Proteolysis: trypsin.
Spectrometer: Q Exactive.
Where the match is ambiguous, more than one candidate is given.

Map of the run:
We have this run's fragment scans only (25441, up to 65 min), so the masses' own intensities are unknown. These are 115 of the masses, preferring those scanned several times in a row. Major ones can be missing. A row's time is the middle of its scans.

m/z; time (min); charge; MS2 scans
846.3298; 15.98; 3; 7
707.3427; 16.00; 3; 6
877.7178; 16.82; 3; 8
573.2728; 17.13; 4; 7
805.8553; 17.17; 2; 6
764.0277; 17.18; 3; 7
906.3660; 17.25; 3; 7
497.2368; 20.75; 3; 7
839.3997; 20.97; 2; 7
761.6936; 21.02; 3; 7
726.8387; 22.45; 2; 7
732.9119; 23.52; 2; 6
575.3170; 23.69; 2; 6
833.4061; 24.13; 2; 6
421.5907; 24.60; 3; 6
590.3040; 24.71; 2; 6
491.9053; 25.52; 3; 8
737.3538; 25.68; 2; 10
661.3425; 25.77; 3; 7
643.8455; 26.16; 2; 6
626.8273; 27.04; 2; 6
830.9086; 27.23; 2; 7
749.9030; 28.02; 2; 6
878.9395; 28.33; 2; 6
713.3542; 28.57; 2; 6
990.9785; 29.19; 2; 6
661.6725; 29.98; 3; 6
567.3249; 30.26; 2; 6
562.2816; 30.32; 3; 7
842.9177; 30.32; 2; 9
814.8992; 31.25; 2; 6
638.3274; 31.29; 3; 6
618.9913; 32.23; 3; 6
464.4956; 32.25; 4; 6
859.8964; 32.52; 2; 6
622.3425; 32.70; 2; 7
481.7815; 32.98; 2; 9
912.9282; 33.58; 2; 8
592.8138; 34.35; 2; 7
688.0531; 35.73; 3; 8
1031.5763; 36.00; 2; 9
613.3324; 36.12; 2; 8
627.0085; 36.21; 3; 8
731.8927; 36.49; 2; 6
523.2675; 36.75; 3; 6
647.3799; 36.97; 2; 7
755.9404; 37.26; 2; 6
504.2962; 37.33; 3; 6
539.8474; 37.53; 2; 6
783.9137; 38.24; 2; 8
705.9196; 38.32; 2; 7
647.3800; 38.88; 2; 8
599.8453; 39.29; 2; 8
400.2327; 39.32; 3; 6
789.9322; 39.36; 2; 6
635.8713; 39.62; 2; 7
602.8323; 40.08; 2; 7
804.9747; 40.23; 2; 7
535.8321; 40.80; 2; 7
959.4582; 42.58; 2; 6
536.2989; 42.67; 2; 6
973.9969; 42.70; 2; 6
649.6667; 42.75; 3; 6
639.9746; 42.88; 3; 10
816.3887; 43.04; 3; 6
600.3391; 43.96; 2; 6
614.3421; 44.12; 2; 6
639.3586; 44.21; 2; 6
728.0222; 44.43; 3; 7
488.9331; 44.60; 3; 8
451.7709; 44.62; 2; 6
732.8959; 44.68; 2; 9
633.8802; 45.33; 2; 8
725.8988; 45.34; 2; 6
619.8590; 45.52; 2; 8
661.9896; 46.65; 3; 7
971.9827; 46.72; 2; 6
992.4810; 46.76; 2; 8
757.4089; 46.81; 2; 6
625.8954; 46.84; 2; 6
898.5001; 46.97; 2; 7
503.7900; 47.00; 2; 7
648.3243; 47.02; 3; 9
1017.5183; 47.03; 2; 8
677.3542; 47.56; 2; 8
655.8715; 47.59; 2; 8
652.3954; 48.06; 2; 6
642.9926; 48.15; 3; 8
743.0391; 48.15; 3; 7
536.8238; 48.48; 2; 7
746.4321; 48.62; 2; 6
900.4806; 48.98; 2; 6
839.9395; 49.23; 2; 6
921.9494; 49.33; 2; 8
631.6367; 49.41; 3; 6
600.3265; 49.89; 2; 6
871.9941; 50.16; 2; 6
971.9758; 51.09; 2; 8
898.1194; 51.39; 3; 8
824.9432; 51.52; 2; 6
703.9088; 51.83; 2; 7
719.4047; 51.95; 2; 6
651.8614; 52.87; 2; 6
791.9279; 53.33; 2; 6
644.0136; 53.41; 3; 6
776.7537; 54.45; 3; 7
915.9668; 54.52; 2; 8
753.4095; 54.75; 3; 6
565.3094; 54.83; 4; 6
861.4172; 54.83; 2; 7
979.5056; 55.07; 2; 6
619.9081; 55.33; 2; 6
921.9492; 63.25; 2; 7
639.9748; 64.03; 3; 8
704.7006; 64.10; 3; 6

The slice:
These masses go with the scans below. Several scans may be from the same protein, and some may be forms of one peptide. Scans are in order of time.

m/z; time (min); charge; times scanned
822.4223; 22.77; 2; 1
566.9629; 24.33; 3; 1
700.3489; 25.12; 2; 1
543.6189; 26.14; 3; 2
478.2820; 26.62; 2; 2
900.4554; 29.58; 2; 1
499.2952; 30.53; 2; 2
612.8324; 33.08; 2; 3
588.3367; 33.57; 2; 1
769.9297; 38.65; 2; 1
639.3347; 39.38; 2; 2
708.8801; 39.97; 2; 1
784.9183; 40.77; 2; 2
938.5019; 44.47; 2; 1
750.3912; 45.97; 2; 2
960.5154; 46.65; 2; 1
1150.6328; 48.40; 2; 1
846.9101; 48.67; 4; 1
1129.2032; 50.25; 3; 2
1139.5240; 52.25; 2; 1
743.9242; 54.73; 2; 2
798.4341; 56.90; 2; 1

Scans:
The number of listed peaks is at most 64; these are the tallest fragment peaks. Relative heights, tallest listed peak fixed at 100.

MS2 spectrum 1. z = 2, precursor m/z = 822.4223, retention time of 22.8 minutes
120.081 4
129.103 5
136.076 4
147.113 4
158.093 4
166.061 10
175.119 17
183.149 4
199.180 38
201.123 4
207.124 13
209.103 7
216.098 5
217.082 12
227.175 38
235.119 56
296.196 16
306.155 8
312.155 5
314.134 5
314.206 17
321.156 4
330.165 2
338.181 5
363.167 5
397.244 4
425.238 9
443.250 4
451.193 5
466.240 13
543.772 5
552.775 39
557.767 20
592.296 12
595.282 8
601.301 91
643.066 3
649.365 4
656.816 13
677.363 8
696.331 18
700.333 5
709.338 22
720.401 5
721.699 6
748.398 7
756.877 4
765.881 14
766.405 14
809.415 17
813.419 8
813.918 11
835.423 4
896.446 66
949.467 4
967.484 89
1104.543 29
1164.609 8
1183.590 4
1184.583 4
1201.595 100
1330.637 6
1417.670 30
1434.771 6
Peptide: ILSEPHASLTEQYR
Match probability: 99%
Identified fragments:
175.119	y1
338.181	y2
466.240	y3
595.282	y4
696.331	y5
809.415	y6
896.446	y7
967.484	y8
1104.543	y9
552.775	y9++
1201.595	y10
601.301	y10++
1330.637	y11
1417.670	y12
709.338	y12++
765.881	y13++
227.175	b2
314.206	b3
443.250	b4
677.363	b6
748.398	b7
835.423	b8
158.093	y1-NH3
321.156	y2-NH3
949.467	y8-H2O
543.772	y9-H2O++
1183.590	y10-H2O
592.296	y10-H2O++
656.816	y11-H2O++
700.333	y12-H2O++
756.877	y13-H2O++
296.196	b3-H2O
425.238	b4-H2O
199.180	a2
649.365	a6
720.401	a7
813.419	prec-H2O++
201.123	int LS
207.124	int PH-CO
209.103	int HA
217.082	int SE
235.119	int PH
306.155	int PHA
312.155	int LSE-H2O
314.134	int SEP
330.165	int LSE
451.193	int SEPH
136.076	immonium Y
813.918	prec-H2O++ isotope
1184.583	y10-H2O isotope

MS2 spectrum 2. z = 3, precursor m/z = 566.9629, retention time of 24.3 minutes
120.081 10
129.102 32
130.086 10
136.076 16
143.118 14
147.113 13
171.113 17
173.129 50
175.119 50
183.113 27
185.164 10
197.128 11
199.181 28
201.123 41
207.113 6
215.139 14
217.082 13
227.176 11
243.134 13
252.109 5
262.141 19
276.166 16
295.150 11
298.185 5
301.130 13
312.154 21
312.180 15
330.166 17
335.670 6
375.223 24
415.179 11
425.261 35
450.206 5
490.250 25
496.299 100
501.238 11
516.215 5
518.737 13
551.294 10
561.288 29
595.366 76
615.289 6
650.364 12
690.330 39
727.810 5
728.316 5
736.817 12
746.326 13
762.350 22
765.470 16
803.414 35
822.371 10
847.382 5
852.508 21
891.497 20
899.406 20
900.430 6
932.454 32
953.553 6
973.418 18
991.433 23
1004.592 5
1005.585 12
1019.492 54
Peptide: VTYHNMTSGIVALHR
Match probability: 99%
Identified fragments:
175.119	y1
312.180	y2
425.261	y3
496.299	y4
595.366	y5
298.185	y5++
765.470	y7
852.508	y8
953.553	y9
201.123	b2
501.238	b4
615.289	b5
746.326	b6
847.382	b7
991.433	b9
295.150	y2-NH3
183.113	b2-H2O
728.316	b6-H2O
415.179	b7-H2O++
973.418	b9-H2O
173.129	a2
561.288	prec-NH3+++
143.118	int GI-CO
171.113	int GI
252.109	int HN
301.130	int YH
136.076	immonium Y

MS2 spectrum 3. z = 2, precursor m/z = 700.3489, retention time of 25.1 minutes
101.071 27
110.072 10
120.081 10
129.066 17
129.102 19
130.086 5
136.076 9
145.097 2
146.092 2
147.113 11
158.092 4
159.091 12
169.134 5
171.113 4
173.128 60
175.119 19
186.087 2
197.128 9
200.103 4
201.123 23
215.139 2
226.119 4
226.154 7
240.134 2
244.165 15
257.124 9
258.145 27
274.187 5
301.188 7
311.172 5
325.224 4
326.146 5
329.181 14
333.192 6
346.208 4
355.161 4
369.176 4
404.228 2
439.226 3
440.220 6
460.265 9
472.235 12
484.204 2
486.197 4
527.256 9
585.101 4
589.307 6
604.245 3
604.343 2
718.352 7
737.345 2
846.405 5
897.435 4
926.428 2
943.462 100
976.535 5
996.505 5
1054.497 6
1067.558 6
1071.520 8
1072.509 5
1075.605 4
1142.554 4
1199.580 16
Peptide: SIGAQPQEEWVR
Match probability: 99%
Identified fragments:
175.119	y1
274.187	y2
460.265	y3
589.307	y4
718.352	y5
846.405	y6
943.462	y7
472.235	y7++
1071.520	y8
1142.554	y9
1199.580	y10
201.123	b2
258.145	b3
329.181	b4
158.092	y1-NH3
926.428	y7-NH3
1054.497	y8-NH3
527.256	y8-H2O++
240.134	b3-H2O
311.172	b4-H2O
439.226	b5-H2O
173.128	a2
301.188	a4
129.066	int GA
171.113	int IG
200.103	int AQ
226.119	int QP
257.124	int GAQ
355.161	int PQE
484.204	int PQEE
101.071	immonium Q
159.091	immonium W

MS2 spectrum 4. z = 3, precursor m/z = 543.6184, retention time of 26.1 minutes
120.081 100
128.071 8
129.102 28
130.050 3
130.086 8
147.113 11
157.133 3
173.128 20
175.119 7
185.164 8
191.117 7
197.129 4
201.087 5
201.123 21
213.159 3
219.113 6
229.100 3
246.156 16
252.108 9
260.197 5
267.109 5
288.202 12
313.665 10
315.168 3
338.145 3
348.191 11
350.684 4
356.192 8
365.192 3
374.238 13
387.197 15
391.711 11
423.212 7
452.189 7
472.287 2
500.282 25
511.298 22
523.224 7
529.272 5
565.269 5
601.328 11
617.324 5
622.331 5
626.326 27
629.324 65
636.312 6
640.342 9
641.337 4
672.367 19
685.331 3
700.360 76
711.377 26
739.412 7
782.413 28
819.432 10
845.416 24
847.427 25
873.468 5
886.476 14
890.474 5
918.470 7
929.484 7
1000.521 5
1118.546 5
Peptide: RTELEAFAAEHNIK
Match probability: 99%
Identified fragments:
147.113	y1
260.197	y2
374.238	y3
511.298	y4
640.342	y5
711.377	y6
356.192	y6++
782.413	y7
391.711	y7++
929.484	y8
1000.521	y9
387.197	b3
500.282	b4
629.324	b5
315.168	b5++
700.360	b6
350.684	b6++
847.427	b7
918.470	b8
1118.546	b10
685.331	b12++
129.102	y1-H2O
130.086	y1-NH3
622.331	y5-H2O
472.287	a4
601.328	a5
672.367	a6
819.432	a7
890.474	a8
191.117	int AF-CO
201.087	int EA
219.113	int AF
252.108	int HN
267.109	int EH
338.145	int AEH
365.192	int HNI
452.189	int AEHN
120.081	immonium F

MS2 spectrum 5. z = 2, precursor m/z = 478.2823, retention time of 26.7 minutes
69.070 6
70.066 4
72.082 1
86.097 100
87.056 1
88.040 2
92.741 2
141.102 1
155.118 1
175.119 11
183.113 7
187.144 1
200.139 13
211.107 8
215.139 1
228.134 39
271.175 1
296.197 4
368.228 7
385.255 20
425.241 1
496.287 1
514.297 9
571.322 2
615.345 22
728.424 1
Peptide: INITEPLR
Match probability: 99%
Identified fragments:
175.119	y1
385.255	y3
514.297	y4
615.345	y5
728.424	y6
228.134	b2
271.175	y2-NH3
368.228	y3-NH3
496.287	y4-H2O
211.107	b2-NH3
425.241	b4-NH3
200.139	a2
187.144	int IT-CO
215.139	int IT
70.066	immonium P
86.097	immonium L/I
87.056	immonium N

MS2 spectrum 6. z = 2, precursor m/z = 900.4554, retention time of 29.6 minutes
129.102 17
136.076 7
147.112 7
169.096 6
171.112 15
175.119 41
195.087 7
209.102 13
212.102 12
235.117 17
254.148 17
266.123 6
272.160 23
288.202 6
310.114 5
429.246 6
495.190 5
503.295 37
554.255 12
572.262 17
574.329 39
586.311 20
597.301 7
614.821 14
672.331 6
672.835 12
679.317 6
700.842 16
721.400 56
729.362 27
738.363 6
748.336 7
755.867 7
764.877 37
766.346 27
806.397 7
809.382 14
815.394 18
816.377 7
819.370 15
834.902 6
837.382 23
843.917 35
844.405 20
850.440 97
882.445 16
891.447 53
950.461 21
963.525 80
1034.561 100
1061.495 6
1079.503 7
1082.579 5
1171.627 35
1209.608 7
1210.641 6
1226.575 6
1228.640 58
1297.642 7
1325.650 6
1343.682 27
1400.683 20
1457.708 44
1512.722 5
Peptide: IGTAGGN[+0.9840]GHAIEFAGSAIR
Match probability: 99%
Identified fragments:
175.119	y1
288.202	y2
503.295	y5
574.329	y6
721.400	y7
850.440	y8
963.525	y9
1034.561	y10
1171.627	y11
586.311	y11++
1228.640	y12
614.821	y12++
1343.682	y13
672.331	y13++
1400.683	y14
700.842	y14++
1457.708	y15
729.362	y15++
764.877	y16++
815.394	y17++
843.917	y18++
171.112	b2
272.160	b3
572.262	b7
766.346	b9
837.382	b10
950.461	b11
1079.503	b12
1226.575	b13
1512.722	b17
429.246	y4-NH3
1210.641	y12-H2O
1325.650	y13-H2O
755.867	y16-H2O++
806.397	y17-H2O++
834.902	y18-H2O++
254.148	b3-H2O
554.255	b7-H2O
748.336	b9-H2O
819.370	b10-H2O
1061.495	b12-H2O
809.382	a10
891.447	prec-H2O++
195.087	int GH
209.102	int HA
266.123	int GHA
310.114	int N[+0.9840]GH

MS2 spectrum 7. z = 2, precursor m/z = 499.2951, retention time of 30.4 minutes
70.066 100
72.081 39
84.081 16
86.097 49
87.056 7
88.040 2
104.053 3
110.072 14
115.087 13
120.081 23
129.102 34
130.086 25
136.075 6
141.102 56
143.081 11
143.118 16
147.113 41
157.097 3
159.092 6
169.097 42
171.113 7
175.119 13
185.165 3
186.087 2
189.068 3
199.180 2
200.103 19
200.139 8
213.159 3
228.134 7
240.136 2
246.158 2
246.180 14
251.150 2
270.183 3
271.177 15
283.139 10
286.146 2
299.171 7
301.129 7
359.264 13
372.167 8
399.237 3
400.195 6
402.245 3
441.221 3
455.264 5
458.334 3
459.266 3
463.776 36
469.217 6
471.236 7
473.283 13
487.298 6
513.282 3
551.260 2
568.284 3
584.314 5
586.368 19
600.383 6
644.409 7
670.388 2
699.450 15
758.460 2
Peptide: APANWVLVK
Match probability: 99%
Identified fragments:
147.113	y1
246.180	y2
359.264	y3
458.334	y4
644.409	y5
758.460	y6
463.776	y8++
169.097	b2
240.136	b3
129.102	y1-H2O
130.086	y1-NH3
455.264	y8-NH3++
141.102	a2
185.165	int VL-CO
186.087	int AN
213.159	int VL
283.139	int PAN
301.129	int NW
372.167	int ANW
399.237	int WVL
400.195	int NWV
469.217	int PANW
471.236	int ANWV
513.282	int NWVL
568.284	int PANWV
70.066	immonium P
72.081	immonium V
84.081	immonium K-NH3
86.097	immonium L/I
87.056	immonium N
159.092	immonium W

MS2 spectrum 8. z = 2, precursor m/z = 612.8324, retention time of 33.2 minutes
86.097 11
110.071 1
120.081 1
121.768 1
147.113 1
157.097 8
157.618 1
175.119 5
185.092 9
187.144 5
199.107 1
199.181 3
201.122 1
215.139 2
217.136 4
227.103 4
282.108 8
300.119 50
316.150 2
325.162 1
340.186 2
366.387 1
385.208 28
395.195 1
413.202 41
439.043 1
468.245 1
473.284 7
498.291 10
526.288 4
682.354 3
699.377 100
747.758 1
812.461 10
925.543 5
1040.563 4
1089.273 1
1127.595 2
Peptide: PSDLIPELQGR
Match probability: 90%
From: ATP-dependent protease ATPase subunit HslU (hslU, O30911)
Identified fragments:
175.119	y1
473.284	y4
699.377	y6
812.461	y7
925.543	y8
1040.563	y9
1127.595	y10
185.092	b2
300.119	b3
413.202	b4
526.288	b5
682.354	y6-NH3
282.108	b3-H2O
395.195	b4-H2O
157.097	a2
385.208	a4
498.291	a5
199.107	int PE-CO
227.103	int PE
316.150	int SDL
340.186	int IPE
468.245	int PELQ
86.097	immonium L/I

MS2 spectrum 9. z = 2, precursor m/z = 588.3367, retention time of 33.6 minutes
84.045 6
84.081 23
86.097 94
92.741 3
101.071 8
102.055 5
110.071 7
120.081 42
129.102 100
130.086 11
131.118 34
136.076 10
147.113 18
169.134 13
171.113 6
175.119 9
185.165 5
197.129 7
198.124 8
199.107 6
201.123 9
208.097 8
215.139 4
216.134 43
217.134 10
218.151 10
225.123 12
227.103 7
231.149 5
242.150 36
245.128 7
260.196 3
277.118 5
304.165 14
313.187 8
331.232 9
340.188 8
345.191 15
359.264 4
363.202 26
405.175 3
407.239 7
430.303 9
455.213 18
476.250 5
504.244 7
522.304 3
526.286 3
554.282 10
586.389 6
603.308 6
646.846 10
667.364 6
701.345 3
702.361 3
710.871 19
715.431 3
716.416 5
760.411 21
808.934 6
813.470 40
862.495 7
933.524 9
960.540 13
Peptide: SKFPELDVLK
Match probability: 99%
Identified fragments:
147.113	y1
260.196	y2
359.264	y3
716.416	y6
813.470	y7
407.239	y7++
960.540	y8
216.134	b2
363.202	b3
129.102	y1-H2O
130.086	y1-NH3
198.124	b2-H2O
199.107	b2-NH3
345.191	b3-H2O
340.188	int PEL
455.213	int PELD
554.282	int PELDV
667.364	int PELDVL
84.045	immonium E-H2O
84.081	immonium K-NH3
86.097	immonium L/I
102.055	immonium E
120.081	immonium F
Further peaks fit a co-eluting peptide: LQAFEGVVIAK/2 at m/z 587.85, with y2 218.151, b2 242.150, b3 313.187, y3 331.232, y4 430.303, y6 586.389, y7 715.431, y8 862.495

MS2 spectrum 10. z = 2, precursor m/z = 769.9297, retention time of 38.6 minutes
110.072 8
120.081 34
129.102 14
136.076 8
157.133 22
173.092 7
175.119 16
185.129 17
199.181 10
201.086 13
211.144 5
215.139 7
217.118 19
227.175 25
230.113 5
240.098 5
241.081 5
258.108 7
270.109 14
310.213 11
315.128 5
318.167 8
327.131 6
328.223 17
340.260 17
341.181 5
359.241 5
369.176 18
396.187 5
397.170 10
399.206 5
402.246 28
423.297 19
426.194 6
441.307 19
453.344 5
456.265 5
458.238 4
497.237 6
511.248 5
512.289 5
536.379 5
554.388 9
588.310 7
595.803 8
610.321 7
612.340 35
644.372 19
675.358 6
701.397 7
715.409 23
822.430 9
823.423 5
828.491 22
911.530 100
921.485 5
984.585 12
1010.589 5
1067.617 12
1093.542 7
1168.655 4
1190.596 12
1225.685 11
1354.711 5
Peptide: ALEGTGVPLIADGGIR
Match probability: 99%
Identified fragments:
175.119	y1
402.246	y4
588.310	y6
701.397	y7
911.530	y9
456.265	y9++
1010.589	y10
1067.617	y11
1168.655	y12
1225.685	y13
1354.711	y14
185.129	b2
511.248	b6-H2O
610.321	b7-H2O
157.133	a2
310.213	int VPL
423.297	int VPLI
Further peaks fit a co-eluting peptide: EAFPGDVFYLHSR/2 at m/z 769.38, with b2 201.086, y3 399.206, y4 512.289, y5 675.358, y9 1093.542, y10 1190.596

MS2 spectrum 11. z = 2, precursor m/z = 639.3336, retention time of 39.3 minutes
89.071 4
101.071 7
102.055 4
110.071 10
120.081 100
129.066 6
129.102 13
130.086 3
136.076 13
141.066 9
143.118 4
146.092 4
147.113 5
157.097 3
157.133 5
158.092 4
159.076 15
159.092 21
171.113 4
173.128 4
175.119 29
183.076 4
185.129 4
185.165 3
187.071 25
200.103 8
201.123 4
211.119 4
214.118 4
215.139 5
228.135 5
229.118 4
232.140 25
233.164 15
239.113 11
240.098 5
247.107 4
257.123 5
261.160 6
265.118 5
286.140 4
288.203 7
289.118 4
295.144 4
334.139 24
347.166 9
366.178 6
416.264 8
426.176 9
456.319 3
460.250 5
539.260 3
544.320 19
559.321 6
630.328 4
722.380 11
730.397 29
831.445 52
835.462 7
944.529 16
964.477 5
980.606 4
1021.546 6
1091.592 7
Peptide: GEFLTWQQIR
Match probability: 99%
Identified fragments:
175.119	y1
288.203	y2
416.264	y3
544.320	y4
730.397	y5
831.445	y6
944.529	y7
1091.592	y8
187.071	b2
334.139	b3
158.092	y1-NH3
159.076	a2
630.328	prec-H2O++
215.139	int LT
233.164	int FL-CO
257.123	int QQ
261.160	int FL
101.071	immonium Q
102.055	immonium E
120.081	immonium F
159.092	immonium W

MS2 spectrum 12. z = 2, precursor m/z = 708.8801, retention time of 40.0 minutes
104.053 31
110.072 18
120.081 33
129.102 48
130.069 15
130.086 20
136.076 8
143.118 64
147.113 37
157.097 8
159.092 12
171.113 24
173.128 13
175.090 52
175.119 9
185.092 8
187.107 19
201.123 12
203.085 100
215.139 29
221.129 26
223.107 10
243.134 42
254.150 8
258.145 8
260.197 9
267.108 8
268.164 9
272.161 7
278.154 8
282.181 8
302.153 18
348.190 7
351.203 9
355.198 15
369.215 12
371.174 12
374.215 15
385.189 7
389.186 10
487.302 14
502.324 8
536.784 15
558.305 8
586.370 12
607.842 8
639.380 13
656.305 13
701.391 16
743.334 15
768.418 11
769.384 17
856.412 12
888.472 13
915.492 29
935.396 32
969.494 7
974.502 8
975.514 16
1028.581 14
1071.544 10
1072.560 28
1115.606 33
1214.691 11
Peptide: MAVSLFEHELIK
Match probability: 99%
Identified fragments:
147.113	y1
260.197	y2
502.324	y4
639.380	y5
768.418	y6
915.492	y7
1028.581	y8
1115.606	y9
558.305	y9++
607.842	y10++
203.085	b2
302.153	b3
389.186	b4
129.102	y1-H2O
130.086	y1-NH3
371.174	b4-H2O
175.090	a2
143.118	int AV-CO
171.113	int AV
173.128	int SL-CO
187.107	int VS
201.123	int SL
215.139	int EL-CO
243.134	int EL
258.145	int AVS
267.108	int EH
348.190	int SLF
104.053	immonium M
110.072	immonium H
120.081	immonium F

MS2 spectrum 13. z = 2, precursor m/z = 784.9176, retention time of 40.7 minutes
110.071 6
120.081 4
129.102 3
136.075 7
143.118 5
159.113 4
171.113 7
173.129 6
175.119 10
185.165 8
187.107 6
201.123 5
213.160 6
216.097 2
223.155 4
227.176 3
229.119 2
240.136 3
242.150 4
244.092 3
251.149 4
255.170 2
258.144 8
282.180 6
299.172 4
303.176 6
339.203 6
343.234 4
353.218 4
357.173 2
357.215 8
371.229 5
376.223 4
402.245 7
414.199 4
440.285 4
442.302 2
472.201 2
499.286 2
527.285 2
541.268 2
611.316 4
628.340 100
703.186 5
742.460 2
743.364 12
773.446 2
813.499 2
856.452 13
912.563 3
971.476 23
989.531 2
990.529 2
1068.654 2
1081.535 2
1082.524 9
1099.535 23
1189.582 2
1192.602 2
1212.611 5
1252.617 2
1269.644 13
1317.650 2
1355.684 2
Peptide: VSIGLQDLDPEVQR
Match probability: 99%
Identified fragments:
175.119	y1
303.176	y2
402.245	y3
628.340	y5
743.364	y6
856.452	y7
971.476	y8
1099.535	y9
1212.611	y10
1269.644	y11
187.107	b2
357.215	b4
611.316	y5-NH3
1081.535	y9-H2O
541.268	y9-H2O++
1252.617	y11-NH3
282.180	b3-H2O
339.203	b4-H2O
159.113	a2
143.118	int IG-CO
171.113	int IG
173.129	int SI-CO
201.123	int SI
216.097	int QD-CO
229.119	int DL
240.136	int SIG-H2O
242.150	int LQ
244.092	int QD
258.144	int SIG
299.172	int GLQ
357.173	int LQD
371.229	int SIGL
414.199	int GLQD
472.201	int QDLD

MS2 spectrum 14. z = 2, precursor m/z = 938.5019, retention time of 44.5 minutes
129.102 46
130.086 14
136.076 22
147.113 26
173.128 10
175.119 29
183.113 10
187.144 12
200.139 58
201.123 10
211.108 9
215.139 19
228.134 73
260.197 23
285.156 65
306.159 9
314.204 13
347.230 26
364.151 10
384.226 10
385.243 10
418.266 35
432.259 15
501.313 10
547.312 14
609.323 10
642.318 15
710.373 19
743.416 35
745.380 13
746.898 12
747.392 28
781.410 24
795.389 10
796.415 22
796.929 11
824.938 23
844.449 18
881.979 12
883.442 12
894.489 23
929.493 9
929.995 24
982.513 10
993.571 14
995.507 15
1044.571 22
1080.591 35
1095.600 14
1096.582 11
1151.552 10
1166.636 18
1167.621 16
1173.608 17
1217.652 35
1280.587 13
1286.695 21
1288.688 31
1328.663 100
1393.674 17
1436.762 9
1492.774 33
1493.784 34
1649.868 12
Peptide: NLGVGFAHSVIAYEASLK
Match probability: 99%
Identified fragments:
147.113	y1
260.197	y2
347.230	y3
418.266	y4
547.312	y5
710.373	y6
781.410	y7
894.489	y8
993.571	y9
1080.591	y10
1217.652	y11
609.323	y11++
1288.688	y12
1492.774	y14
746.898	y14++
824.938	y16++
228.134	b2
285.156	b3
384.226	b4
796.415	b8
883.442	b9
982.513	b10
1095.600	b11
1166.636	b12
129.102	y1-H2O
130.086	y1-NH3
211.108	b2-NH3
642.318	b7-NH3
200.139	a2
929.493	prec-H2O++
929.995	prec-NH3++
173.128	int SL-CO
183.113	int SL-H2O
201.123	int SL
364.151	int AYE
136.076	immonium Y
1493.784	y14 isotope
Further peaks fit a co-eluting peptide: TLVAVLENYQQADGSIR/2 at m/z 938.99, with y1 175.119, b2 215.139, b4 385.243, y4 432.259, y10 1151.552, y11 1280.587, y12 1393.674

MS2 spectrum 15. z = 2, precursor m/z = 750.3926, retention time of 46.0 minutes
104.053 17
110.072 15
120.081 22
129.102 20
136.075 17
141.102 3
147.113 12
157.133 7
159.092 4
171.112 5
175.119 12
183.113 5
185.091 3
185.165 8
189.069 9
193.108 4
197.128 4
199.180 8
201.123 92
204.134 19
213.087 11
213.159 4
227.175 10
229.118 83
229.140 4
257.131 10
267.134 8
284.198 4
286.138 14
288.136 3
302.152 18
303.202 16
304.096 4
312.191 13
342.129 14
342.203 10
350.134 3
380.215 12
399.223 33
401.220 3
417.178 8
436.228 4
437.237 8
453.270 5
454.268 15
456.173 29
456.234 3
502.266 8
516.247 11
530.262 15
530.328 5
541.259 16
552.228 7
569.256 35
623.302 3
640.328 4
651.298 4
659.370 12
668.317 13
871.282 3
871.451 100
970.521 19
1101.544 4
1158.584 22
Peptide: DLLGMVPDQ[+0.9840]NIVGK
Match probability: 75%
Runners-up: DLLGMVPDQN[+0.9840]IVGK, 20%
Identified fragments (top candidate):
147.113	y1
204.134	y2
303.202	y3
530.328	y5
659.370	y6
871.451	y8
436.228	y8++
970.521	y9
1158.584	y11
229.118	b2
342.203	b3
399.223	b4
530.262	b5
129.102	y1-H2O
201.123	a2
502.266	a5
171.112	int LG
185.091	int PD-CO
185.165	int IV-CO
189.069	int GM
197.128	int VP
199.180	int LL-CO
213.087	int PD
213.159	int IV
227.175	int LL
284.198	int LLG
288.136	int GMV
302.152	int LGM
342.129	int PDQ[+0.9840]
401.220	int LGMV
456.173	int PDQ[+0.9840]N
569.256	int PDQ[+0.9840]NI
104.053	immonium M

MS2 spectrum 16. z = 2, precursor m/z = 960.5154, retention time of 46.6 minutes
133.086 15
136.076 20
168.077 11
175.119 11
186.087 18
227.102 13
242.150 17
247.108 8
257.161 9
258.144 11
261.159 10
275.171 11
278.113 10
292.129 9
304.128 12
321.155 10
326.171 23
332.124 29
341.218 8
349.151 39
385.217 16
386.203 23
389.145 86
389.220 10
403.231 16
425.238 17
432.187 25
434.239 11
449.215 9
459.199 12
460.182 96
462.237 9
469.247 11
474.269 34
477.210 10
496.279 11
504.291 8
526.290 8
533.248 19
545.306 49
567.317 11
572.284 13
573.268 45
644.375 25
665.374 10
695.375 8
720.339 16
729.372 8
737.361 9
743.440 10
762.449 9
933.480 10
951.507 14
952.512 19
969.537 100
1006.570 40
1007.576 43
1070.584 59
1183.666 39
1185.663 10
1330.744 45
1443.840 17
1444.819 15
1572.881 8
Peptide: QGYGALFLTPEVVAAQQK
Match probability: 99%
Identified fragments:
275.171	y2
403.231	y3
474.269	y4
545.306	y5
644.375	y6
743.440	y7
969.537	y9
1070.584	y10
1183.666	y11
1330.744	y12
186.087	b2
349.151	b3
477.210	b5
737.361	b7
257.161	y2-H2O
258.144	y2-NH3
385.217	y3-H2O
386.203	y3-NH3
952.512	y9-NH3
168.077	b2-H2O
332.124	b3-NH3
389.145	b4-NH3
459.199	b5-H2O
460.182	b5-NH3
572.284	b6-H2O
573.268	b6-NH3
720.339	b7-NH3
933.480	b9-H2O
321.155	a3
449.215	a5
227.102	int PE
242.150	int GAL
261.159	int LF
278.113	int GYG
292.129	int YGA
326.171	int PEV
341.218	int VVAA
389.220	int GALF
425.238	int PEVV
496.279	int PEVVA
567.317	int PEVVAA
136.076	immonium Y

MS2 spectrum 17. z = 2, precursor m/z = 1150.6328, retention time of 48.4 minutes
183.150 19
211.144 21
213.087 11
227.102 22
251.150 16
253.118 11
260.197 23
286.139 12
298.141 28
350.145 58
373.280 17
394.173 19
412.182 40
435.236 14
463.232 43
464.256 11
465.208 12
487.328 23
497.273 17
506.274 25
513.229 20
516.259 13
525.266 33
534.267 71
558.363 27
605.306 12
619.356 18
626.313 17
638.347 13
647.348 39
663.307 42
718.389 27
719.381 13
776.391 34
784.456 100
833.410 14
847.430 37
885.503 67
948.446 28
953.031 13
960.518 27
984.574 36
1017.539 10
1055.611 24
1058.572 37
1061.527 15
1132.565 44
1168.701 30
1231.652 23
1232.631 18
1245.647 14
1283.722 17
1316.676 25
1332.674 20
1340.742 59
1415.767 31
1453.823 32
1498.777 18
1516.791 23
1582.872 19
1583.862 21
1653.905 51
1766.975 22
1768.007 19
Peptide: AIPDHLAELGDLAVTPEANIIK
Match probability: 99%
Identified fragments:
260.197	y2
373.280	y3
487.328	y4
558.363	y5
784.456	y7
885.503	y8
984.574	y9
1055.611	y10
1168.701	y11
1283.722	y12
1340.742	y13
1453.823	y14
1582.872	y15
1653.905	y16
1766.975	y17
1058.572	y20++
534.267	b5
647.348	b6
718.389	b7
847.430	b8
960.518	b9
1017.539	b10
1132.565	b11
1245.647	b12
1316.676	b13
1415.767	b14
1516.791	b15
516.259	b5-H2O
1498.777	b15-H2O
506.274	a5
619.356	a6
183.150	int IP-CO
211.144	int IP
213.087	int PD
227.102	int PE
251.150	int HL
286.139	int LGD
298.141	int PEA
350.145	int PDH
412.182	int PEAN
463.232	int IPDH
525.266	int PEANI
638.347	int PEANII
663.307	int PDHLAE

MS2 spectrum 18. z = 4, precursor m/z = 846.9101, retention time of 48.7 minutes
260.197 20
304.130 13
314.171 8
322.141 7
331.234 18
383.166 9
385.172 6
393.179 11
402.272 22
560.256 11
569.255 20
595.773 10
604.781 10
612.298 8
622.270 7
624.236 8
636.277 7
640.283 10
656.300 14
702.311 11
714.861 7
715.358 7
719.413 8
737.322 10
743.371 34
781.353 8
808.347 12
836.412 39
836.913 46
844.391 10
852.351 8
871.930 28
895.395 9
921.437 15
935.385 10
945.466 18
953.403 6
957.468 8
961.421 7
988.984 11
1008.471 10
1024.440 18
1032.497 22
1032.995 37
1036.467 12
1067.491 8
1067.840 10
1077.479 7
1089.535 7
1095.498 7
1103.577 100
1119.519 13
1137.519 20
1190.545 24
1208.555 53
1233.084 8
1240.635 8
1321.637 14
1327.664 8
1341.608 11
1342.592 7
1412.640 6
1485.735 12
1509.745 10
Peptide: AIENGADHIDTAISSFAWGTSHPGTESMVAALK
Match probability: 99%
Identified fragments:
260.197	y2
331.234	y3
402.272	y4
719.413	y7
1103.577	y11
1240.635	y12
1327.664	y13
714.861	y14++
1485.735	y15
743.371	y15++
836.412	y16++
871.930	y17++
945.466	y18++
988.984	y19++
1032.497	y20++
314.171	b3
921.437	b9
1036.467	b10
1137.519	b11
1208.555	b12
604.781	b12++
1321.637	b13
560.256	b11-H2O++
1190.545	b12-H2O
595.773	b12-H2O++
1008.471	a10
304.130	int SSF-H2O
322.141	int SSF
383.166	int GTSH
385.172	int PGTE
393.179	int SSFA
715.358	y14++ isotope
836.913	y16++ isotope
1032.995	y20++ isotope

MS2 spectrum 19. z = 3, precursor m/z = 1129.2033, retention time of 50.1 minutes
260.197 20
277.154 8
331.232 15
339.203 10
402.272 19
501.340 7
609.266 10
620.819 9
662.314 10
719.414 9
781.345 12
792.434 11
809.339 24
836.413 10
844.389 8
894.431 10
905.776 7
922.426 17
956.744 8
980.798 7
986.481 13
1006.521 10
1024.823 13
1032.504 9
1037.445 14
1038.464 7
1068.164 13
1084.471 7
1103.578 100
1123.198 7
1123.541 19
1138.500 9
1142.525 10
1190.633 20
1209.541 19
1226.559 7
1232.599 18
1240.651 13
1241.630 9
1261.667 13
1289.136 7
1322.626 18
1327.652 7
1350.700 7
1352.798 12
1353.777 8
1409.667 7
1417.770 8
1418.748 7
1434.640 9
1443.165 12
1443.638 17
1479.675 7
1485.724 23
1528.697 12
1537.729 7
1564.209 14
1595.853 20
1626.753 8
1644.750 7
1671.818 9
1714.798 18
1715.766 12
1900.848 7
Against scan 18, the neutral mass is about 0.98 Da heavier. Shared peaks include scan 18's y4, y7, y11, y12, y13, y15, y16++ and y20++. Shifted by that mass: scan 18's b9 to 922.426, b10 to 1037.445, b11 to 1138.500, b12 to 1209.541, b13 to 1322.626.
Peptide: AIEN[+0.9840]GADHIDTAISSFAWGTSHPGTESMVAALK
Match probability: 85%
Runners-up: anything else, 15%
Identified fragments:
260.197	y2
331.232	y3
402.272	y4
501.340	y5
719.414	y7
1006.521	y10
1103.578	y11
1240.651	y12
620.819	y12++
1327.652	y13
1485.724	y15
1671.818	y16
836.413	y16++
1032.504	y20++
1232.599	y24++
1289.136	y25++
1024.823	y30+++
809.339	b8
922.426	b9
1037.445	b10
1138.500	b11
1209.541	b12
1322.626	b13
1409.667	b14
1714.798	b17
1900.848	b18
1479.675	b15-NH3
1626.753	b16-NH3
1434.640	b28-NH3++
781.345	a8
894.431	a9
1123.198	prec-H2O+++
1123.541	prec-NH3+++

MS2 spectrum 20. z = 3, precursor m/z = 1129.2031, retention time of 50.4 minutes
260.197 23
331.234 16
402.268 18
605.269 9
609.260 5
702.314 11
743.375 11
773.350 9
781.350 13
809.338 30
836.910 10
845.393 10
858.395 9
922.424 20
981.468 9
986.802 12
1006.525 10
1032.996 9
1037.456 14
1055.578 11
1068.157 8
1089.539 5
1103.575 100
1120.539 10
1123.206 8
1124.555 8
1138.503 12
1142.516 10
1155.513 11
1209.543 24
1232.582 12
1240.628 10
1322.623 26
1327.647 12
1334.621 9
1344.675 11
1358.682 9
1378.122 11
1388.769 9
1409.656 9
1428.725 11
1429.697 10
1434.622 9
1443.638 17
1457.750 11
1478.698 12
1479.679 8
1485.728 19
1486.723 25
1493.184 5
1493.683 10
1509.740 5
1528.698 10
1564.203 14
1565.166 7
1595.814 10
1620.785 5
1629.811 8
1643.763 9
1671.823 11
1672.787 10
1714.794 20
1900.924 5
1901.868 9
Same precursor as scan 19 and at about the same time. Shared peaks include that scan's y4, y10, y11, y12, y13, y15, y16 and y24++.
Peptide: AIEN[+0.9840]GADHIDTAISSFAWGTSHPGTESMVAALK
Match probability: 85%
Runners-up: anything else, 15%
Identified fragments:
260.197	y2
331.234	y3
402.268	y4
1006.525	y10
1103.575	y11
1240.628	y12
1327.647	y13
1428.725	y14
1485.728	y15
743.375	y15++
1671.823	y16
1124.555	y22++
1232.582	y24++
809.338	b8
922.424	b9
1037.456	b10
1138.503	b11
1209.543	b12
605.269	b12++
1322.623	b13
1409.656	b14
1643.763	b16
1714.794	b17
1478.698	b15-H2O
1479.679	b15-NH3
1434.622	b28-NH3++
781.350	a8
1123.206	prec-H2O+++
1486.723	y15 isotope

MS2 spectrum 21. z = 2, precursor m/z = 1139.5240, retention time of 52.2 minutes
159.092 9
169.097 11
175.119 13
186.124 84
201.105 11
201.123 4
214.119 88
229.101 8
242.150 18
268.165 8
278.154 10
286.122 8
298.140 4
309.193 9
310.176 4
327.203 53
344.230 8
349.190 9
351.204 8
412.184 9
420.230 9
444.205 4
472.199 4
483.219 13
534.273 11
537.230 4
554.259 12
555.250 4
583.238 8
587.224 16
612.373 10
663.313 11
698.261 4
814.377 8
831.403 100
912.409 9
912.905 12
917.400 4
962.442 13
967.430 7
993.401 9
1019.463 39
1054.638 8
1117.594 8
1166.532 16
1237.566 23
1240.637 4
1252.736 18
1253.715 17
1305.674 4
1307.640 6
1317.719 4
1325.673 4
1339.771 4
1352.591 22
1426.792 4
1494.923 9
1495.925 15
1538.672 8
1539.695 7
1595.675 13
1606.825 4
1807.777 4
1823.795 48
Peptide: NVLQPMGWDAFGMPAENAAMK
Match probability: 99%
Identified fragments:
278.154	y2
349.190	y3
420.230	y4
534.273	y5
663.313	y6
831.403	y8
962.442	y9
1019.463	y10
1166.532	y11
1237.566	y12
1352.591	y13
1538.672	y14
1595.675	y15
1823.795	y17
912.409	y17++
214.119	b2
327.203	b3
814.377	y8-NH3
967.430	y18-H2O++
309.193	b3-H2O
310.176	b3-NH3
186.124	a2
169.097	int PA
201.105	int PM-CO
229.101	int PM
242.150	int LQ
286.122	int PMG
298.140	int PAE
412.184	int PAEN
472.199	int PMGW
483.219	int PAENA
554.259	int PAENAA
587.224	int PMGWD
159.092	immonium W
912.905	y17++ isotope

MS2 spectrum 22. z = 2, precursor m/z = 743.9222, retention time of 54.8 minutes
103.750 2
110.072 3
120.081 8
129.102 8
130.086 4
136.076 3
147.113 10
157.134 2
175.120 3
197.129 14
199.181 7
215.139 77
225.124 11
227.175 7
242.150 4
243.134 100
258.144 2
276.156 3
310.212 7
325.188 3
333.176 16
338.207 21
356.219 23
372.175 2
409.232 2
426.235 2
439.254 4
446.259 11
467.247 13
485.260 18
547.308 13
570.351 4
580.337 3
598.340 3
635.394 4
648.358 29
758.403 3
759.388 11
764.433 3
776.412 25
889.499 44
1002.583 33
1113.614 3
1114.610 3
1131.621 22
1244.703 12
Peptide: ELLEILQTTLGEK
Match probability: 99%
Identified fragments:
147.113	y1
276.156	y2
333.176	y3
446.259	y4
547.308	y5
648.358	y6
776.412	y7
889.499	y8
1002.583	y9
1131.621	y10
1244.703	y11
243.134	b2
356.219	b3
485.260	b4
598.340	b5
129.102	y1-H2O
130.086	y1-NH3
258.144	y2-H2O
758.403	y7-H2O
759.388	y7-NH3
1113.614	y10-H2O
1114.610	y10-NH3
225.124	b2-H2O
338.207	b3-H2O
467.247	b4-H2O
580.337	b5-H2O
215.139	a2
570.351	a5
199.181	int LL-CO
227.175	int LL
242.150	int LQ

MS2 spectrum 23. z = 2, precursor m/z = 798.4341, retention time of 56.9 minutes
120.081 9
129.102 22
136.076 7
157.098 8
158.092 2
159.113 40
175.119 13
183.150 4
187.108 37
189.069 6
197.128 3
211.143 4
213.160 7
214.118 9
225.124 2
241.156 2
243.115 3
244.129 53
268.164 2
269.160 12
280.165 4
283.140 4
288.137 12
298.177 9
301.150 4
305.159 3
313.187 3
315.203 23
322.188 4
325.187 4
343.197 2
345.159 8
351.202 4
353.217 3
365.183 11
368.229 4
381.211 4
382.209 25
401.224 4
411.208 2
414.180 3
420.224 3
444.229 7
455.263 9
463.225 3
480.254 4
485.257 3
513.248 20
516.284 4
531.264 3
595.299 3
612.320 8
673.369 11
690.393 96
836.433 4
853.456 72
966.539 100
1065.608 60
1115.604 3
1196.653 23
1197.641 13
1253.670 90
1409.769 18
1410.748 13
Peptide: GVGVAM[+15.9949]VLYPLSAFR
Match probability: 99%
Identified fragments:
175.119	y1
322.188	y2
480.254	y4
690.393	y6
853.456	y7
966.539	y8
1065.608	y9
157.098	b2
214.118	b3
313.187	b4
531.264	b6
158.092	y1-NH3
305.159	y2-NH3
463.225	y4-NH3
673.369	y6-NH3
836.433	y7-NH3
513.248	b6-H2O
612.320	b7-H2O
129.102	a2
183.150	int PL-CO
211.143	int PL
213.160	int VL
280.165	int PLS-H2O
298.177	int PLS
516.284	int PLSAF
120.081	immonium F
136.076	immonium Y

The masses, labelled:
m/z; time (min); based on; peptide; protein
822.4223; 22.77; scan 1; ILSEPHASLTEQYR; -
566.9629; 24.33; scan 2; VTYHNMTSGIVALHR; -
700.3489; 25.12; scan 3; SIGAQPQEEWVR; -
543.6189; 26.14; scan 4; RTELEAFAAEHNIK; -
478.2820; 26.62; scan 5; INITEPLR; -
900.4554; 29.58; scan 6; IGTAGGN[+0.9840]GHAIEFAGSAIR; -
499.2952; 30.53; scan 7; APANWVLVK; -
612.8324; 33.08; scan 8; PSDLIPELQGR; hslU
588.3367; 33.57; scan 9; SKFPELDVLK; -
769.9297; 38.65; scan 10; ALEGTGVPLIADGGIR; -
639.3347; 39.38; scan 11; GEFLTWQQIR; -
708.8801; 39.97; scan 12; MAVSLFEHELIK; -
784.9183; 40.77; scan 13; VSIGLQDLDPEVQR; -
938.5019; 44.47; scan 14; NLGVGFAHSVIAYEASLK; -
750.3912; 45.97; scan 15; DLLGMVPDQ[+0.9840]NIVGK (site uncertain); -
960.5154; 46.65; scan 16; QGYGALFLTPEVVAAQQK; -
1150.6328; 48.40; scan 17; AIPDHLAELGDLAVTPEANIIK; -
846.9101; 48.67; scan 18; AIENGADHIDTAISSFAWGTSHPGTESMVAALK; -
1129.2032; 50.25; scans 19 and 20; AIEN[+0.9840]GADHIDTAISSFAWGTSHPGTESMVAALK; -
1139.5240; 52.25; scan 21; NVLQPMGWDAFGMPAENAAMK; -
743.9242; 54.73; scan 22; ELLEILQTTLGEK; -
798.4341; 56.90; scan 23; GVGVAM[+15.9949]VLYPLSAFR; -